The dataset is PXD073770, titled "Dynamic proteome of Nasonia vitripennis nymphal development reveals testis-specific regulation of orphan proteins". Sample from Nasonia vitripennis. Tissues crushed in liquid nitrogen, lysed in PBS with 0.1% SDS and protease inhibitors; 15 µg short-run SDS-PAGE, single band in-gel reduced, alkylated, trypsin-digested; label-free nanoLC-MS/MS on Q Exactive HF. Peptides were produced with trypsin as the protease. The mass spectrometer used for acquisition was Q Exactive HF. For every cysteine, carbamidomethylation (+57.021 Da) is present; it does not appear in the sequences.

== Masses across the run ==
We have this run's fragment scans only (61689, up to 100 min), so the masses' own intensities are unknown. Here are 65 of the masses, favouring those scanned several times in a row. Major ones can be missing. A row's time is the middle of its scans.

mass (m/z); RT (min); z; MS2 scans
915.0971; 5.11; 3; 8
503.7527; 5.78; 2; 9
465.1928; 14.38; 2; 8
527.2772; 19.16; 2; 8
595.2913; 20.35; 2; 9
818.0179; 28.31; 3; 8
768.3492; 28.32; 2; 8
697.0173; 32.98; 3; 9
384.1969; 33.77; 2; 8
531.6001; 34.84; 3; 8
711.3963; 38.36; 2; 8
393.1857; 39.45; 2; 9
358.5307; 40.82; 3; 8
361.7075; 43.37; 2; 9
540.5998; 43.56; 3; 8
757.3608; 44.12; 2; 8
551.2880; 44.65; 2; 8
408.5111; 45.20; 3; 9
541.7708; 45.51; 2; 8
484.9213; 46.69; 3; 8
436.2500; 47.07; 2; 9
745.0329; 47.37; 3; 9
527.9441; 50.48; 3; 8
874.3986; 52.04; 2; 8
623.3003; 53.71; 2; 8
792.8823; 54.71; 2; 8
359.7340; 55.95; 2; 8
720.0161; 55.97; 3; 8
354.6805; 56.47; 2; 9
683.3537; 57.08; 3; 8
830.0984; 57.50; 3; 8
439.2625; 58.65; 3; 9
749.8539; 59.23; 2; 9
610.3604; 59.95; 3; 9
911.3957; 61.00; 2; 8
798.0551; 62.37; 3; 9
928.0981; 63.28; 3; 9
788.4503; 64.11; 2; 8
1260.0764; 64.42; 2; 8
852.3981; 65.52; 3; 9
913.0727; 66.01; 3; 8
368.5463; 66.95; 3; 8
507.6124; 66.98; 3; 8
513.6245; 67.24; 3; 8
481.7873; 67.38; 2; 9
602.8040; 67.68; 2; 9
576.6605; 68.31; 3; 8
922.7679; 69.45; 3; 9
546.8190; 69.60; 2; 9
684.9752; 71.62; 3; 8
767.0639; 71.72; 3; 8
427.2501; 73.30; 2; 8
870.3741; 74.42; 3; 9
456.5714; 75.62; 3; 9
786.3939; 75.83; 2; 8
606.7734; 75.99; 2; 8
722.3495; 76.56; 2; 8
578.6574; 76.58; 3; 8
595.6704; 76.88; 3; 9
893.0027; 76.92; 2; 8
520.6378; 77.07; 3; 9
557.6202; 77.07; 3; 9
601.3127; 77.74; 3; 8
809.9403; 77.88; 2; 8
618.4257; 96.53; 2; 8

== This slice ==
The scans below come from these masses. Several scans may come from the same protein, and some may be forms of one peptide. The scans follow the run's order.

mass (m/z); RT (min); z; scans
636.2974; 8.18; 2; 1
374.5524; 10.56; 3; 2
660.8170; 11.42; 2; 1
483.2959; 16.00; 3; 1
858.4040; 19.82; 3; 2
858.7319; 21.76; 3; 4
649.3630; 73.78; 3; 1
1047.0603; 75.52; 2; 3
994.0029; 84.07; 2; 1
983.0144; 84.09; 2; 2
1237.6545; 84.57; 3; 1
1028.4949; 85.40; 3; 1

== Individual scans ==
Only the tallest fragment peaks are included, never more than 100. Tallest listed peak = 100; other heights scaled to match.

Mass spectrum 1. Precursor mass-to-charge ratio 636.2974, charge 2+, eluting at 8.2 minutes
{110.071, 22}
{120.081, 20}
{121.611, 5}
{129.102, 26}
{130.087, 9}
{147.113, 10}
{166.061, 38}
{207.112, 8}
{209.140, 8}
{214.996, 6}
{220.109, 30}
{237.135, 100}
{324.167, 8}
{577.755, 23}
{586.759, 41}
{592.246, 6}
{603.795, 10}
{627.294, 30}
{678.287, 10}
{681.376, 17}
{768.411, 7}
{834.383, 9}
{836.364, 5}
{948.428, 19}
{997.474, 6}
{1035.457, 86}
Explained peaks:
b2	237.135
y10	1035.457
y11^2	586.759
p-H2O^2	627.294
y1-H2O	129.102
y11-H2O^2	577.755
Imm-H	110.071
y9	948.428
y6	678.287
y1	147.113
y8	834.383
y1-NH3	130.087
a2	209.140
b3	324.167
Candidate peptides:
  VHSNGVSDEAEK (very high, 99%)

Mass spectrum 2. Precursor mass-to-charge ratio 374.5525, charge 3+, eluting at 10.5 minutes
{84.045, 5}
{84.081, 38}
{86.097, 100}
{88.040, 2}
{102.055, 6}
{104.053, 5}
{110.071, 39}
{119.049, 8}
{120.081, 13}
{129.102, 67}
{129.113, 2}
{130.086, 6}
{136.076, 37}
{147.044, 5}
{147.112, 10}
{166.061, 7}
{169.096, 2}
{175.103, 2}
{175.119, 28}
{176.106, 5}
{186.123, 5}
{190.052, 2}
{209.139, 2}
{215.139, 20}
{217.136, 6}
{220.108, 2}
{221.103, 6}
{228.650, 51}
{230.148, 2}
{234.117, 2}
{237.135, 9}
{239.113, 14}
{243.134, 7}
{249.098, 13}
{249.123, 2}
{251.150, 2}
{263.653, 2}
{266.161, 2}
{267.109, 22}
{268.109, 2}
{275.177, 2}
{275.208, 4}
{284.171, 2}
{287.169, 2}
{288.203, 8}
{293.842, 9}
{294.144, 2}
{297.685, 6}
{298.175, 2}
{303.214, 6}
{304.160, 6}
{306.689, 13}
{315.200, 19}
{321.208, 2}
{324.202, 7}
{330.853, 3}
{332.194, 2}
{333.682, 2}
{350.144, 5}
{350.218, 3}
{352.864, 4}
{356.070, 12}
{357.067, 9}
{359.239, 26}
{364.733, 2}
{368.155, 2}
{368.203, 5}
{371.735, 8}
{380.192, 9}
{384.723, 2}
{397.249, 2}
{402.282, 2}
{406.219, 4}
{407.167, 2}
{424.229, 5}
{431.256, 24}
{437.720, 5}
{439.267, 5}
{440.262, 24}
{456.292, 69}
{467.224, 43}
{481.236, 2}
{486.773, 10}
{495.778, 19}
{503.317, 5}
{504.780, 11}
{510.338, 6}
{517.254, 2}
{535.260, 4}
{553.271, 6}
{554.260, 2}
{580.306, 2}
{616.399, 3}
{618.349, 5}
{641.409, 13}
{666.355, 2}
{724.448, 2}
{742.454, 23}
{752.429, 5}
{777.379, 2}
Explained peaks:
Imm-L/I	86.097
y4	456.292
y4^2	228.650
Imm-H	110.071
Imm-K-NH3	84.081
y1	175.119
y3	359.239
y8^2	440.262
y8-H2O^2	431.256
y7	742.454
internal EH	267.109
a2	215.139
y9-H2O^2	495.778
internal HT	239.113
y6	641.409
internal EH-H2O	249.098
y9^2	504.780
y8^3	293.842
b3	380.192
y7^2	371.735
y2	288.203
b2	243.134
internal HT-H2O	221.103
Imm-E	102.055
internal EHT-H2O	350.144
internal GK	186.123
Imm-E-H2O	84.045
internal HTGK	424.229
y4-NH3	439.267
internal EHT	368.155
Imm-R	129.113
internal TGK	287.169
b6^2	333.682
y7-H2O	724.448
internal PA	169.096
b4	481.236
b6	666.355
y6^2	321.208
Candidate peptides:
  IEHTGKPAIR (very high, 99%)

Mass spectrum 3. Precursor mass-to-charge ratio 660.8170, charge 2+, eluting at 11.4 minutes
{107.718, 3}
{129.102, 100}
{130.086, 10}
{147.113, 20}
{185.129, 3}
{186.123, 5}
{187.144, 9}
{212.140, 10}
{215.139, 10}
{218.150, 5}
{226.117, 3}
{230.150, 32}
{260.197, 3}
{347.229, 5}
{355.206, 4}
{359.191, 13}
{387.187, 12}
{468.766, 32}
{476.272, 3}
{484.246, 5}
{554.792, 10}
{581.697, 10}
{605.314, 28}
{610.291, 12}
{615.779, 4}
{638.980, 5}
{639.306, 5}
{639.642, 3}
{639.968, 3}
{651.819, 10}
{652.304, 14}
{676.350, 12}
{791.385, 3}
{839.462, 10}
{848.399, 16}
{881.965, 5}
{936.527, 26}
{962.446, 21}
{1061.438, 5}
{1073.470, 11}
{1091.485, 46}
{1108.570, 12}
Explained peaks:
y1-H2O	129.102
y10	1091.485
b2	230.150
y5	605.314
y9	962.446
y1	147.113
y8	848.399
p-NH3^2	652.304
b3	359.191
y7-H2O^2	387.187
y11^2	610.291
y6	676.350
y10-H2O	1073.470
b2-H2O	212.140
y1-NH3	130.086
y3	347.229
b10	1061.438
y4	476.272
y7	791.385
y2	260.197
Candidate peptides:
  TKENGDAEESLK (very high, 99%)

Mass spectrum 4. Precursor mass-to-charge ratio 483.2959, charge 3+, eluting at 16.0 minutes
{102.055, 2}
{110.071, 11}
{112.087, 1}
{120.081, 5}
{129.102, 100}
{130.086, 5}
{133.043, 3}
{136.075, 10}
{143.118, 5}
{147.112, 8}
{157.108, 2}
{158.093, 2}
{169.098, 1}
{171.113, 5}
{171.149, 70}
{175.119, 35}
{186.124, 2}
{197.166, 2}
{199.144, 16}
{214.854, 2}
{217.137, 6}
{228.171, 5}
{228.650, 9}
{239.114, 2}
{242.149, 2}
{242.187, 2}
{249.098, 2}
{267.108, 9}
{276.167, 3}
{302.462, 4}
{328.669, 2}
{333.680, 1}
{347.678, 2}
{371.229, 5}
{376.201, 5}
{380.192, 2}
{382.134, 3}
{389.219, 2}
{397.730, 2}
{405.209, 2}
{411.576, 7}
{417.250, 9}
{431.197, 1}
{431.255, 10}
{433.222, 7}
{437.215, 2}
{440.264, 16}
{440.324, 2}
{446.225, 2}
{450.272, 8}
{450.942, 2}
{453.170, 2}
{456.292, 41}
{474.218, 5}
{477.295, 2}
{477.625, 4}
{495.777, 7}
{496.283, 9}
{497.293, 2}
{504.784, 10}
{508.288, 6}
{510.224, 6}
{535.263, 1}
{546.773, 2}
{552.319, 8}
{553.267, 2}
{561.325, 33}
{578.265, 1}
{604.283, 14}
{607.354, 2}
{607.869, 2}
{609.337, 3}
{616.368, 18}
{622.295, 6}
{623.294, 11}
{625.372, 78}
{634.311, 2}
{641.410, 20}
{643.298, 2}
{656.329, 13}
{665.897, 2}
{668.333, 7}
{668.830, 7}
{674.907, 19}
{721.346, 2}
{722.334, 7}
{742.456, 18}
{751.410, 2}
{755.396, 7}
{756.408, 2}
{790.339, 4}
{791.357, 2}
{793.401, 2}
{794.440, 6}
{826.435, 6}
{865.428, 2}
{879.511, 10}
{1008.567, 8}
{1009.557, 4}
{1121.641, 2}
Compared with scan 2, the neutral mass is about 326.23 Da heavier. Shared peaks include scan 2's y1, y4, y4^2, y6, y7, y8^2 and y9^2.
Explained peaks:
y11^2	625.372
a2	171.149
y4	456.292
y1	175.119
y10^2	561.325
y6	641.410
y12^2	674.907
y7	742.456
y11-H2O^2	616.368
b2	199.144
y8^2	440.264
Imm-H	110.071
y8	879.511
y8-H2O^2	431.255
y9^2	504.784
internal EH	267.108
y9-H2O^2 isotope	496.283
y11^3	417.250
y4^2	228.650
y12^3	450.272
y9	1008.567
y10-H2O^2	552.319
y9-H2O^2	495.777
internal KIEH	508.288
internal VK	228.171
internal KIE	371.229
p-NH3^3	477.625
y1-NH3	158.093
internal IEH	380.192
internal GK	186.124
internal KI	242.187
Imm-E	102.055
y1-H2O	157.108
b4	440.324
internal EH-H2O	249.098
internal HT	239.114
y12-H2O^2	665.897
p-H2O^3	477.295
y10	1121.641
Imm-R-NH3	112.087
internal PA	169.098
Candidate peptides:
  VVKIEHTGKPAIR (very high, 99%)

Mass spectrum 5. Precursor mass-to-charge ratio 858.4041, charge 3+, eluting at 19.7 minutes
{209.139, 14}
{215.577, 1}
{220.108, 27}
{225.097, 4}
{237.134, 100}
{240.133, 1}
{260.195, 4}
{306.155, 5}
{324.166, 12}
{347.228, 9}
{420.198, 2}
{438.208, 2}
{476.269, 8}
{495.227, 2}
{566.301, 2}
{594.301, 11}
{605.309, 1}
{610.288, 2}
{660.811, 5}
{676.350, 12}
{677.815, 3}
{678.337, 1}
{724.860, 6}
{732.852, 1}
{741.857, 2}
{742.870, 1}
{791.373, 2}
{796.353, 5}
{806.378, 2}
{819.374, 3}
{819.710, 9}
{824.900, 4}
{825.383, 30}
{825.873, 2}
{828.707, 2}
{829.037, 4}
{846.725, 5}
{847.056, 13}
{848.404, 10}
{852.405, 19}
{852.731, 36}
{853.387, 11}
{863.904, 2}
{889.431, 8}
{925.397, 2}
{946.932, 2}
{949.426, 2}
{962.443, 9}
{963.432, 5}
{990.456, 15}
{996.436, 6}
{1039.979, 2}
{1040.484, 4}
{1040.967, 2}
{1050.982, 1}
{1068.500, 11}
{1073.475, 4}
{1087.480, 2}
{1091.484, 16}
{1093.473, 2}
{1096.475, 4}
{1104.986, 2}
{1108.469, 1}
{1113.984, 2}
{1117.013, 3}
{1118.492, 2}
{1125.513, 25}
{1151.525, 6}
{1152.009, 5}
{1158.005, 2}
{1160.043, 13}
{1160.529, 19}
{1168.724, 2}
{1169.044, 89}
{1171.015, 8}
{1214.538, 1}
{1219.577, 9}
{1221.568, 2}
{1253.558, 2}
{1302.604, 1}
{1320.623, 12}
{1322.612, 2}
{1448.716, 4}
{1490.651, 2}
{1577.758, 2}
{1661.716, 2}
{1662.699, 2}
Against scan 3, this peptide measures about 1252.57 Da heavier. Shared peaks include scan 3's y4, y5, y6, y7, y8, y9, y10 and y11^2.
Explained peaks:
b2	237.134
y22^2	1169.044
p-NH3^3	852.731
y21^2	1125.513
y22-NH3^2	1160.529
p-H2O^3	852.405
y10	1091.484
y18^2	990.456
a2	209.139
y22-H2O^2	1160.043
b3	324.166
y6	676.350
y12	1320.623
y20^2	1068.500
b6	594.301
y8	848.404
y11	1219.577
y9	962.443
y3	347.228
y16^2	889.431
y4	476.269
b10	996.436
y13^2	724.860
b8	796.353
y12^2	660.811
b3-H2O	306.155
y2	260.195
internal HS	225.097
y19^2 isotope	1040.484
y15^2	824.900
y13	1448.716
y10-H2O	1073.475
y21-NH3^2	1117.013
b13^2	677.815
b4	438.208
b21-H2O^2	1104.986
b20-NH3^2	1040.967
b5	495.227
b21^2	1113.984
a6	566.301
b9	925.397
y19^2	1039.979
y11^2	610.288
b15^2	806.378
b18^2	949.426
b14^2	741.857
y7	791.373
b12	1253.558
y14	1577.758
y17^2	946.932
b4-H2O	420.198
y12-H2O	1302.604
b11-NH3	1108.469
y5	605.309
b14-H2O^2	732.852
Candidate peptides:
  VHSNGVSDEAEKTKENGDAEESLK (very high, 99%)

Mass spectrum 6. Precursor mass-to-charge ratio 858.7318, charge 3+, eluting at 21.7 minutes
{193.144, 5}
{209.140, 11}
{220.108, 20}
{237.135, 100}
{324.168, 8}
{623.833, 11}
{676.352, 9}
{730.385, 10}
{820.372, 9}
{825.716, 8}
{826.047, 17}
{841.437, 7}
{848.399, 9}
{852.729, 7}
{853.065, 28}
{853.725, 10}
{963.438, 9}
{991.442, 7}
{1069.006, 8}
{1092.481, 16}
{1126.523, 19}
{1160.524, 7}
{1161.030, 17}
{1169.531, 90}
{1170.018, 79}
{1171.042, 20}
Compared with scan 5, this peptide measures about 0.98 Da heavier. Shared peaks include that scan's b2, b3, y6 and y8. Moved by the same mass, divided by the ion's charge: that scan's y9 to 963.438, y10 to 1092.481, y20^2 to 1069.006, y22^2 to 1169.531.
Explained peaks:
b2	237.135
y22^2	1169.531
p-NH3^3	853.065
y23^3 isotope	826.047
y22-NH3^2	1161.030
y10	1092.481
a2	209.140
y6	676.352
y8	848.399
y9	963.438
y23^3	825.716
y20^2	1069.006
b3	324.168
p-H2O^3	852.729
y22-H2O^2	1160.524
Candidate peptides:
  VHSNGVSDEAEKTKEN[+0.9840]GDAEESLK (high, 85%)
  another sequence or form (very low, 15%)

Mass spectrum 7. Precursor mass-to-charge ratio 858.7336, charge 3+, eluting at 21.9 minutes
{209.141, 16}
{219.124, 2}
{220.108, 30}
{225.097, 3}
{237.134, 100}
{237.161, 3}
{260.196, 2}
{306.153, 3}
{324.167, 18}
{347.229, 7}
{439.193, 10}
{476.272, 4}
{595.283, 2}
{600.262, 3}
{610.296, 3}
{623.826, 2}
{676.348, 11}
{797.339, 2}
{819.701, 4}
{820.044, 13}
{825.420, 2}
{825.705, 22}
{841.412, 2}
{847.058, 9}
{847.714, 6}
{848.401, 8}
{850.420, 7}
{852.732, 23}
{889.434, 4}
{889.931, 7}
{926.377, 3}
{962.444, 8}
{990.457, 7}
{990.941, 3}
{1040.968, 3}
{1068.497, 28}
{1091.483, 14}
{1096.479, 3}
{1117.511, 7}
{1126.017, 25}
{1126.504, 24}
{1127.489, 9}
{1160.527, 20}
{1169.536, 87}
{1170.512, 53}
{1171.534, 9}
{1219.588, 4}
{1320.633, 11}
The same precursor as scan 6 and at about the same time. A modification may sit on another residue here, which would move the fragments between the two sites. Recurring here: scan 6's b2, b3, y6, y8, y22^2 and y23^3.
Explained peaks:
b2	237.134
y22^2	1169.536
y20^2	1068.497
y21^2	1126.017
p-H2O^3	852.732
y23^3	825.705
y22-H2O^2	1160.527
b3	324.167
a2	209.141
y10	1091.483
y6	676.348
y12	1320.633
b4	439.193
y9	962.444
y8	848.401
y21-NH3^2	1117.511
y18^2	990.457
y3	347.229
y16^2 isotope	889.931
y16^2	889.434
y11	1219.588
y4	476.272
y11^2	610.296
b9	926.377
b3-H2O	306.153
internal HS	225.097
b20-H2O^2	1040.968
b8	797.339
b6	595.283
y2	260.196
b2-H2O	219.124
Candidate peptides:
  VHSN[+0.9840]GVSDEAEKTKENGDAEESLK (very high, 99%)

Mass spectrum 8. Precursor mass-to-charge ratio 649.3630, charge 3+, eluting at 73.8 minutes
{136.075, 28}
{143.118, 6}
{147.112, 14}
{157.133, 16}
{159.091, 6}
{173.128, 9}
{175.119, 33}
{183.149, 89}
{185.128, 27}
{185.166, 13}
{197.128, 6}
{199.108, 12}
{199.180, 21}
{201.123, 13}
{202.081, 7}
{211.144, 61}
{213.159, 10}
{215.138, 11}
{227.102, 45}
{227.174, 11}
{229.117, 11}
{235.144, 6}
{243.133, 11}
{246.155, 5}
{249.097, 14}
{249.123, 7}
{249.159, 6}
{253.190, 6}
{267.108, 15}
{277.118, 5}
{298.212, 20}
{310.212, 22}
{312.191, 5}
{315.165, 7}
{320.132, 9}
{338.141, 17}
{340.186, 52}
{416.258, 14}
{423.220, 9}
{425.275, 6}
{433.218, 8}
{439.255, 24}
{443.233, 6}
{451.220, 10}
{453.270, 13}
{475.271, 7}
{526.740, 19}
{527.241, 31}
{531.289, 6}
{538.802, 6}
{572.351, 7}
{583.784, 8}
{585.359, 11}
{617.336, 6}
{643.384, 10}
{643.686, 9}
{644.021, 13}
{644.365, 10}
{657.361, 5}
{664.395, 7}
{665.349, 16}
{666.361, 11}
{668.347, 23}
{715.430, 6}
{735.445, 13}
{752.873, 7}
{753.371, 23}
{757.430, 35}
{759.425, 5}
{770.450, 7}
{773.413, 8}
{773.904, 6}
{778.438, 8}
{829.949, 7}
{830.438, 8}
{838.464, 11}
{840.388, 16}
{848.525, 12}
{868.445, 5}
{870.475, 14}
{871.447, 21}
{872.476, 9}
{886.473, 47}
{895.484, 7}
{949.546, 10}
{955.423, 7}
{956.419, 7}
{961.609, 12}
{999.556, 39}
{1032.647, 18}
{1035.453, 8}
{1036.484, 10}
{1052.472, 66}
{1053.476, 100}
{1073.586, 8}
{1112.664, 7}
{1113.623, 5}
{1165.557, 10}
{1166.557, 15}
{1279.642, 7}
Explained peaks:
b14^2	886.473
b6	757.430
y1	175.119
Imm-Y	136.075
y10-NH3^2	668.347
y7	870.475
p-NH3^3 isotope	644.021
y13^2	838.464
p-NH3^3	643.686
b12^2	773.413
y14^2	895.484
b13^2	829.949
b8^2	538.802
Imm-W	159.091
Candidate peptides:
  RNPLLYYRPWGELLR (very high, 99%)

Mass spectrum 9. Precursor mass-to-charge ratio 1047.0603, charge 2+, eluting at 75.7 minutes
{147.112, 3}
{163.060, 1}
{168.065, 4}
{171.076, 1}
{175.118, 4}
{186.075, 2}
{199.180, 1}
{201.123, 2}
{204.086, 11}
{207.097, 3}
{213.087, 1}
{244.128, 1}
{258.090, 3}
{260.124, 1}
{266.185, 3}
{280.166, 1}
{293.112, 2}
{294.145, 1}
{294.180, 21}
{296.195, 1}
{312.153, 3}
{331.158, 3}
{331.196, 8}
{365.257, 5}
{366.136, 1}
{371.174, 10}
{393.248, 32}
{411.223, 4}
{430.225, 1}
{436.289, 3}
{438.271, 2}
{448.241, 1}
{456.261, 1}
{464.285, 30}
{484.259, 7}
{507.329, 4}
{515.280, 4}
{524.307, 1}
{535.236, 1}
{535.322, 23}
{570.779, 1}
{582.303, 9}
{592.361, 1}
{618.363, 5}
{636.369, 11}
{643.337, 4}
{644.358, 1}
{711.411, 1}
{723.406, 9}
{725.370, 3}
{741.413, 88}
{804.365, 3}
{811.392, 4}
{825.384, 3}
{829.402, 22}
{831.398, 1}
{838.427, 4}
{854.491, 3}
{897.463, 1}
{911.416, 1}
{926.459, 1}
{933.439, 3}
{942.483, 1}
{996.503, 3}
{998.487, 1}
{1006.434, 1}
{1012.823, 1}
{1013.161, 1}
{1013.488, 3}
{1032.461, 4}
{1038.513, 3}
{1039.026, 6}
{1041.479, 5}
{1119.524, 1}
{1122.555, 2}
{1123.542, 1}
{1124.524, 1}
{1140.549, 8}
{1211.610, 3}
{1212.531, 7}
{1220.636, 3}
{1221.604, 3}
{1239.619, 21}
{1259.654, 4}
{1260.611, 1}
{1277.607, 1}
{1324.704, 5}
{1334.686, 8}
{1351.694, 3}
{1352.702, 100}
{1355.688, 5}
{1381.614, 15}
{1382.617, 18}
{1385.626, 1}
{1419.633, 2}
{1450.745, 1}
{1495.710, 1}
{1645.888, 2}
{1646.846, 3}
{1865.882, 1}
Explained peaks:
b14	1352.702
y8	741.413
internal PPVV	393.248
internal PPVVA	464.285
internal PPVVAA	535.322
b9	829.402
b13	1239.619
internal PPV	294.180
y8-H2O	723.406
b12	1140.549
b14-H2O	1334.686
a14	1324.704
b11	1041.479
internal PDVV	411.223
b9-H2O	811.392
b7	643.337
b5	515.280
b13-H2O	1221.604
y9	854.491
a11	1013.488
y2	207.097
internal PDV	312.153
y4-H2O	331.158
internal TV	201.123
internal PVVAA	438.271
b17	1645.888
b12^2	570.779
internal PVV	296.195
y7	644.358
b10	926.459
y3-H2O	260.124
internal AAT	244.128
internal PDVVI	524.307
y5	448.241
y5-H2O	430.225
internal PD	213.087
Candidate peptides:
  KTVADGAGEPDVVIPPVVAATS (very high, 99%)

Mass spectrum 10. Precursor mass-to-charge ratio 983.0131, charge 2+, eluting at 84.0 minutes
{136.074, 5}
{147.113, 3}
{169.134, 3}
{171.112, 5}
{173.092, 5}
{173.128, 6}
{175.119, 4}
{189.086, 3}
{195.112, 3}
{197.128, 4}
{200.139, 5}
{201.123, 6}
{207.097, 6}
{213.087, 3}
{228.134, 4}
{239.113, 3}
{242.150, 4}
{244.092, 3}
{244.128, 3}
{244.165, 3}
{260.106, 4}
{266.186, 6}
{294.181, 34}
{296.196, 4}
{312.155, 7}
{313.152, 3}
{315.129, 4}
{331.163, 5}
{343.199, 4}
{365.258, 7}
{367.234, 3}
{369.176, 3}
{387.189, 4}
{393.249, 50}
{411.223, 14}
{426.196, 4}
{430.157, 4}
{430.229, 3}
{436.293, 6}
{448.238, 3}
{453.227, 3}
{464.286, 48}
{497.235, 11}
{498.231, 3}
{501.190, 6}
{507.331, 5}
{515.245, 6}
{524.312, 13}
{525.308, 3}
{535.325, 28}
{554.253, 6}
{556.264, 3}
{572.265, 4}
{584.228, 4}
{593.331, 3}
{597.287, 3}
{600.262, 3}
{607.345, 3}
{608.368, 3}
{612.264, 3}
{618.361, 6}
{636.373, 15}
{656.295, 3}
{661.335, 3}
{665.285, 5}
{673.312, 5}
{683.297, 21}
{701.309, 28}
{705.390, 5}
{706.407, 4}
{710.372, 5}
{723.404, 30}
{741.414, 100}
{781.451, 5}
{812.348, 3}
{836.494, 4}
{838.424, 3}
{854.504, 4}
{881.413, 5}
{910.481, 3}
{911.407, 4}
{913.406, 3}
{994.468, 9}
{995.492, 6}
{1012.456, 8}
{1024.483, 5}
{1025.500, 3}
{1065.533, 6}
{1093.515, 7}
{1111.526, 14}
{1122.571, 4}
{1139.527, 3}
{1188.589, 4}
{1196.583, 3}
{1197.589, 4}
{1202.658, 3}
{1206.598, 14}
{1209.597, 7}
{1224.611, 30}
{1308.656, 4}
Relative to scan 9, this peptide measures about 128.09 Da lighter. Shared peaks include that scan's y2, y5, y8 and y9. Shifted by that mass: that scan's b5 to 387.189 (b4 here), b7 to 515.245 (b6 here), b9 to 701.309 (b8 here), b12 to 1012.456 (b11 here), b13 to 1111.526 (b12 here).
Explained peaks:
y8	741.414
internal PPVV	393.249
internal PPVVA	464.286
internal PPV	294.181
b13	1224.611
y8-H2O	723.404
internal PPVVAA	535.325
b8	701.309
b8-H2O	683.297
b12	1111.526
internal PDVV	411.223
b13-H2O	1206.598
b6-H2O	497.235
b11	1012.456
internal PDV	312.155
b12-H2O	1093.515
a2	173.128
y2	207.097
b7-H2O	554.253
b6	515.245
b2	201.123
y4-H2O	331.163
a8	673.312
internal AT	173.092
internal VA	171.112
internal PVV	296.196
b5-H2O	426.196
internal ADGA	315.129
internal PV	197.128
internal VAA	242.150
internal VAAT	343.199
b4	387.189
y9	854.504
y9-H2O	836.494
b7	572.265
internal PVVA	367.234
internal PD	213.087
internal PV-CO	169.134
internal AAT	244.128
internal ADG	244.092
y2-H2O	189.086
b4-H2O	369.176
y5	448.238
a3	244.165
y5-H2O	430.229
internal PP	195.112
Candidate peptides:
  TVADGAGEPDVVIPPVVAATS (very high, 99%)

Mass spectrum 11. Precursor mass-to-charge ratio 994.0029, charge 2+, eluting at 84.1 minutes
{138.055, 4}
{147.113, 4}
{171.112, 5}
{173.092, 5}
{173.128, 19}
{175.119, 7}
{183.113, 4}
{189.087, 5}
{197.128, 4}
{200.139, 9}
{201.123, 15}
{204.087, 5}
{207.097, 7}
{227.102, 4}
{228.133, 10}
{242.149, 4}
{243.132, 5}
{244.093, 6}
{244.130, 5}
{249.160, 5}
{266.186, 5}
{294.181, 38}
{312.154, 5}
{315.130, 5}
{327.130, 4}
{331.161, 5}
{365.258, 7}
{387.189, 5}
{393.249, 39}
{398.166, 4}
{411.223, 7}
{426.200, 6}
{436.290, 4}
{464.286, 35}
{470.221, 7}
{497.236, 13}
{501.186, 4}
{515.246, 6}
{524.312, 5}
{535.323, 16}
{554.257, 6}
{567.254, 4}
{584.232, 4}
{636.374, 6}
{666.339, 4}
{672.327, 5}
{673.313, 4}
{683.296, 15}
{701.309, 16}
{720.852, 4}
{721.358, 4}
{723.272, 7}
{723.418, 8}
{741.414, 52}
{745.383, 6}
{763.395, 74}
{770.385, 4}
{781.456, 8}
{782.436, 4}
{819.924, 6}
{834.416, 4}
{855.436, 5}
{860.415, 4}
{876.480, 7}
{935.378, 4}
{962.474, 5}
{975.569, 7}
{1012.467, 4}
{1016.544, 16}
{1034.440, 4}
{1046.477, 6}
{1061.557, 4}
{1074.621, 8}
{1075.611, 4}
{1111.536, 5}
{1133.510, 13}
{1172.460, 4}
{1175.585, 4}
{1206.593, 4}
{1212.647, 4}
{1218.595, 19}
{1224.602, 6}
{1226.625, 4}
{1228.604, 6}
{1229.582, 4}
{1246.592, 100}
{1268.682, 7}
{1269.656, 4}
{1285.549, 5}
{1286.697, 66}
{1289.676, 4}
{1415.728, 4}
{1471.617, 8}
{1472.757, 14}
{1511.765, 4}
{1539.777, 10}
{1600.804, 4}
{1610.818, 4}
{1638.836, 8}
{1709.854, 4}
Explained peaks: no ion series assigned
Candidate peptides: unknown

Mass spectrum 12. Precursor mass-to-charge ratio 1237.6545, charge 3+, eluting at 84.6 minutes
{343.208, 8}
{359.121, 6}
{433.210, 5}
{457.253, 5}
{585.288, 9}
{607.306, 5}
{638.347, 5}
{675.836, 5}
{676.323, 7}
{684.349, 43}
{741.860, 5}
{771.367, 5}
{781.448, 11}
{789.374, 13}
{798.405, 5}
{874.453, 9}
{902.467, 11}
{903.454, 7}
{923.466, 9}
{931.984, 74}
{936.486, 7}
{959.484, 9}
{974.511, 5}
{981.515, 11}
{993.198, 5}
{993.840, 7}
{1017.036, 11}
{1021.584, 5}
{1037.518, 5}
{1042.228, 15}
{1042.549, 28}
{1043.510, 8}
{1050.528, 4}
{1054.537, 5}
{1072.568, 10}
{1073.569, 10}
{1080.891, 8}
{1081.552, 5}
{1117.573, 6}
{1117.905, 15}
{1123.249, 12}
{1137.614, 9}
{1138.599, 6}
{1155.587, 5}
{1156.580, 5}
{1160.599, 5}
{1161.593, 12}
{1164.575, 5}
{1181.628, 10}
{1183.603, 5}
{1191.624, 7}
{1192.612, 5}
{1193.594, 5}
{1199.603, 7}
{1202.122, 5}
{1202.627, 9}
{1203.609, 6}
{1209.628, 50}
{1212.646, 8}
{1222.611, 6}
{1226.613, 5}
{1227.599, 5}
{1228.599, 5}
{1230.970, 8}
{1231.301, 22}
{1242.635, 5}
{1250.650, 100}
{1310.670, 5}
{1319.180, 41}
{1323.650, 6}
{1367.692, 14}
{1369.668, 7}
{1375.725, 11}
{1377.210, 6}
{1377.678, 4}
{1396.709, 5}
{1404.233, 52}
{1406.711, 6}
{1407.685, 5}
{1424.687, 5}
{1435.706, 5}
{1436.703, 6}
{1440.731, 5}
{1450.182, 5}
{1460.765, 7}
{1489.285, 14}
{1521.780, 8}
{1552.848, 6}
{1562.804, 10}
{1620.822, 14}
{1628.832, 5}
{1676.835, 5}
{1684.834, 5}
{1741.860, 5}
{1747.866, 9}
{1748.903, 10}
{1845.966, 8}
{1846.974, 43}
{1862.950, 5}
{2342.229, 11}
Explained peaks:
y22^2	1250.650
y16^2	931.984
y25^2	1404.233
b11	1209.628
y11^2	684.349
b17	1846.974
y23^2	1319.180
p-NH3^3	1231.301
y27^2	1489.285
y11	1367.692
b7	789.374
y30^3	1123.249
y31^3	1161.593
y24^2	1375.725
y17^2	981.515
b22	2342.229
b8	902.467
y18^2	1017.036
y19^2	1073.569
b10	1072.568
y28^2	1562.804
y15-NH3	1748.903
a11	1181.628
b5	585.288
y16-NH3^2	923.466
b9	959.484
y15-H2O	1747.866
y20^2	1137.614
b16^2	874.453
y21^2 isotope	1202.627
y3	343.208
p-H2O^3	1230.970
y26^2	1460.765
b11-H2O	1191.624
b13 isotope	1436.703
y10-NH3	1222.611
internal DQD	359.121
y13^2	798.405
b11-NH3	1192.612
y21-NH3^2	1193.594
y23-NH3^2	1310.670
y16	1862.950
b15	1676.835
y12^2	741.860
b13	1435.706
y11-NH3^2	675.836
y8^2	457.253
y31^2	1741.860
internal DFGI	433.210
y21^2	1202.122
b7-H2O	771.367
b10-H2O	1054.537
internal PEQLAV	638.347
Candidate peptides:
  LLDQDFGIGLHPEQLAVPGILDQYYSPMVRPAR isolated at M+2 (very high, 99%)

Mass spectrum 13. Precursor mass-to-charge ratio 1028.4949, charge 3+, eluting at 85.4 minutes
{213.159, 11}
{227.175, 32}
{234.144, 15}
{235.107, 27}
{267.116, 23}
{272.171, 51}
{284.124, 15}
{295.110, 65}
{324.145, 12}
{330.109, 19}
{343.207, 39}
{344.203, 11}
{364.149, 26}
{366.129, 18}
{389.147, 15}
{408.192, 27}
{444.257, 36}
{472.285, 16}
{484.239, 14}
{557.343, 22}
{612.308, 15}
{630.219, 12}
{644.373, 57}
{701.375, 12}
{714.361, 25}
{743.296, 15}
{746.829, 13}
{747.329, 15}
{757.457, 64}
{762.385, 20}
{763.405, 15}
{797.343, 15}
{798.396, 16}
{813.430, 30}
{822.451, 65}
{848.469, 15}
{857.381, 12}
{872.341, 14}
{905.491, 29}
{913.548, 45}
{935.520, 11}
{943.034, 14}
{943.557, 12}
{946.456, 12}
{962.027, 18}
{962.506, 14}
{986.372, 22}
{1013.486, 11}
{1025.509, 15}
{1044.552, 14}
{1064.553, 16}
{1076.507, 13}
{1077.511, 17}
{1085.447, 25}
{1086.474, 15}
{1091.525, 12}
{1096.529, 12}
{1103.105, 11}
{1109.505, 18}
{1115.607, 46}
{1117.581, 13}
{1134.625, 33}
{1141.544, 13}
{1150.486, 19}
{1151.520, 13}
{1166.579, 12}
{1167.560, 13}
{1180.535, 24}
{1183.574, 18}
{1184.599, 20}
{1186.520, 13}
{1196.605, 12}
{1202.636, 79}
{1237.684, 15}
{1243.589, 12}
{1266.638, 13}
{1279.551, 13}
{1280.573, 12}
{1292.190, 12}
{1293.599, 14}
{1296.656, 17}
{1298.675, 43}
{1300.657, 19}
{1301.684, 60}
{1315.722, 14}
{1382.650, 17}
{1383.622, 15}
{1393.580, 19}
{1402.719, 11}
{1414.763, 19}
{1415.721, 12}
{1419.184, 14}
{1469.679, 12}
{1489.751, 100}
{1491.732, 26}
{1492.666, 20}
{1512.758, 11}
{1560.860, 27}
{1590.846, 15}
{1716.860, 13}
Explained peaks:
y12	1202.636
b2	295.110
y7	757.457
y6	644.373
y2	272.171
y11	1115.607
y9	913.548
y13-NH3	1298.675
y3	343.207
y4	444.257
b3	408.192
a2	267.116
y5	557.343
b12	1492.666
b11	1393.580
b9	1150.486
y16	1590.846
internal CDI	389.147
y13	1315.722
b10	1279.551
internal PEQCD	630.219
Candidate peptides:
  YMIPEQCDIENVTSSLSSDGVLSITAPR isolated at M+1 (very high, 99%)

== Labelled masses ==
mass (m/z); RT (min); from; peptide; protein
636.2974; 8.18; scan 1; VHSNGVSDEAEK; Enolase-phosphatase E1 (A0A7M7Q3N3)
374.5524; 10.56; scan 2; IEHTGKPAIR; SHSP domain-containing protein (A0A7M7TCA2)
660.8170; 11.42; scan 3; TKENGDAEESLK; Enolase-phosphatase E1 (A0A7M7Q3N3)
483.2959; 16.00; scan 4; VVKIEHTGKPAIR; SHSP domain-containing protein (A0A7M7TCA2)
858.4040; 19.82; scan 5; VHSNGVSDEAEKTKENGDAEESLK; Enolase-phosphatase E1 (A0A7M7Q3N3)
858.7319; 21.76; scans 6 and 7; VHSN[+0.9840]GVSDEAEKTKENGDAEESLK; Enolase-phosphatase E1 (A0A7M7Q3N3)
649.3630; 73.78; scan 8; RNPLLYYRPWGELLR; SHSP domain-containing protein (A0A7M7TCA2)
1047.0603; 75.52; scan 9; KTVADGAGEPDVVIPPVVAATS; Enolase-phosphatase E1 (A0A7M7Q3N3)
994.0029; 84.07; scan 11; unlabelled; -
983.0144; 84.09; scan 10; TVADGAGEPDVVIPPVVAATS; Enolase-phosphatase E1 (A0A7M7Q3N3)
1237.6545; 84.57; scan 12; LLDQDFGIGLHPEQLAVPGILDQYYSPMVRPAR isolated at M+2; SHSP domain-containing protein (A0A7M7TCA2)
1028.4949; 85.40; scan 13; YMIPEQCDIENVTSSLSSDGVLSITAPR isolated at M+1; SHSP domain-containing protein (A0A7M7TCA2)

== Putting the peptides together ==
- Scans 1, 3, 5, 6, 7, 9 and 10: 5 peptides of Enolase-phosphatase E1 (A0A7M7Q3N3). These scans cover residues 592-615 and 618-639 of its 639 residues.
- Scans 2, 4, 8, 12 and 13: 5 peptides of SHSP domain-containing protein (100118094, A0A7M7TCA2). These scans cover residues 21-68, 132-159 and 170-182 of its 199 residues.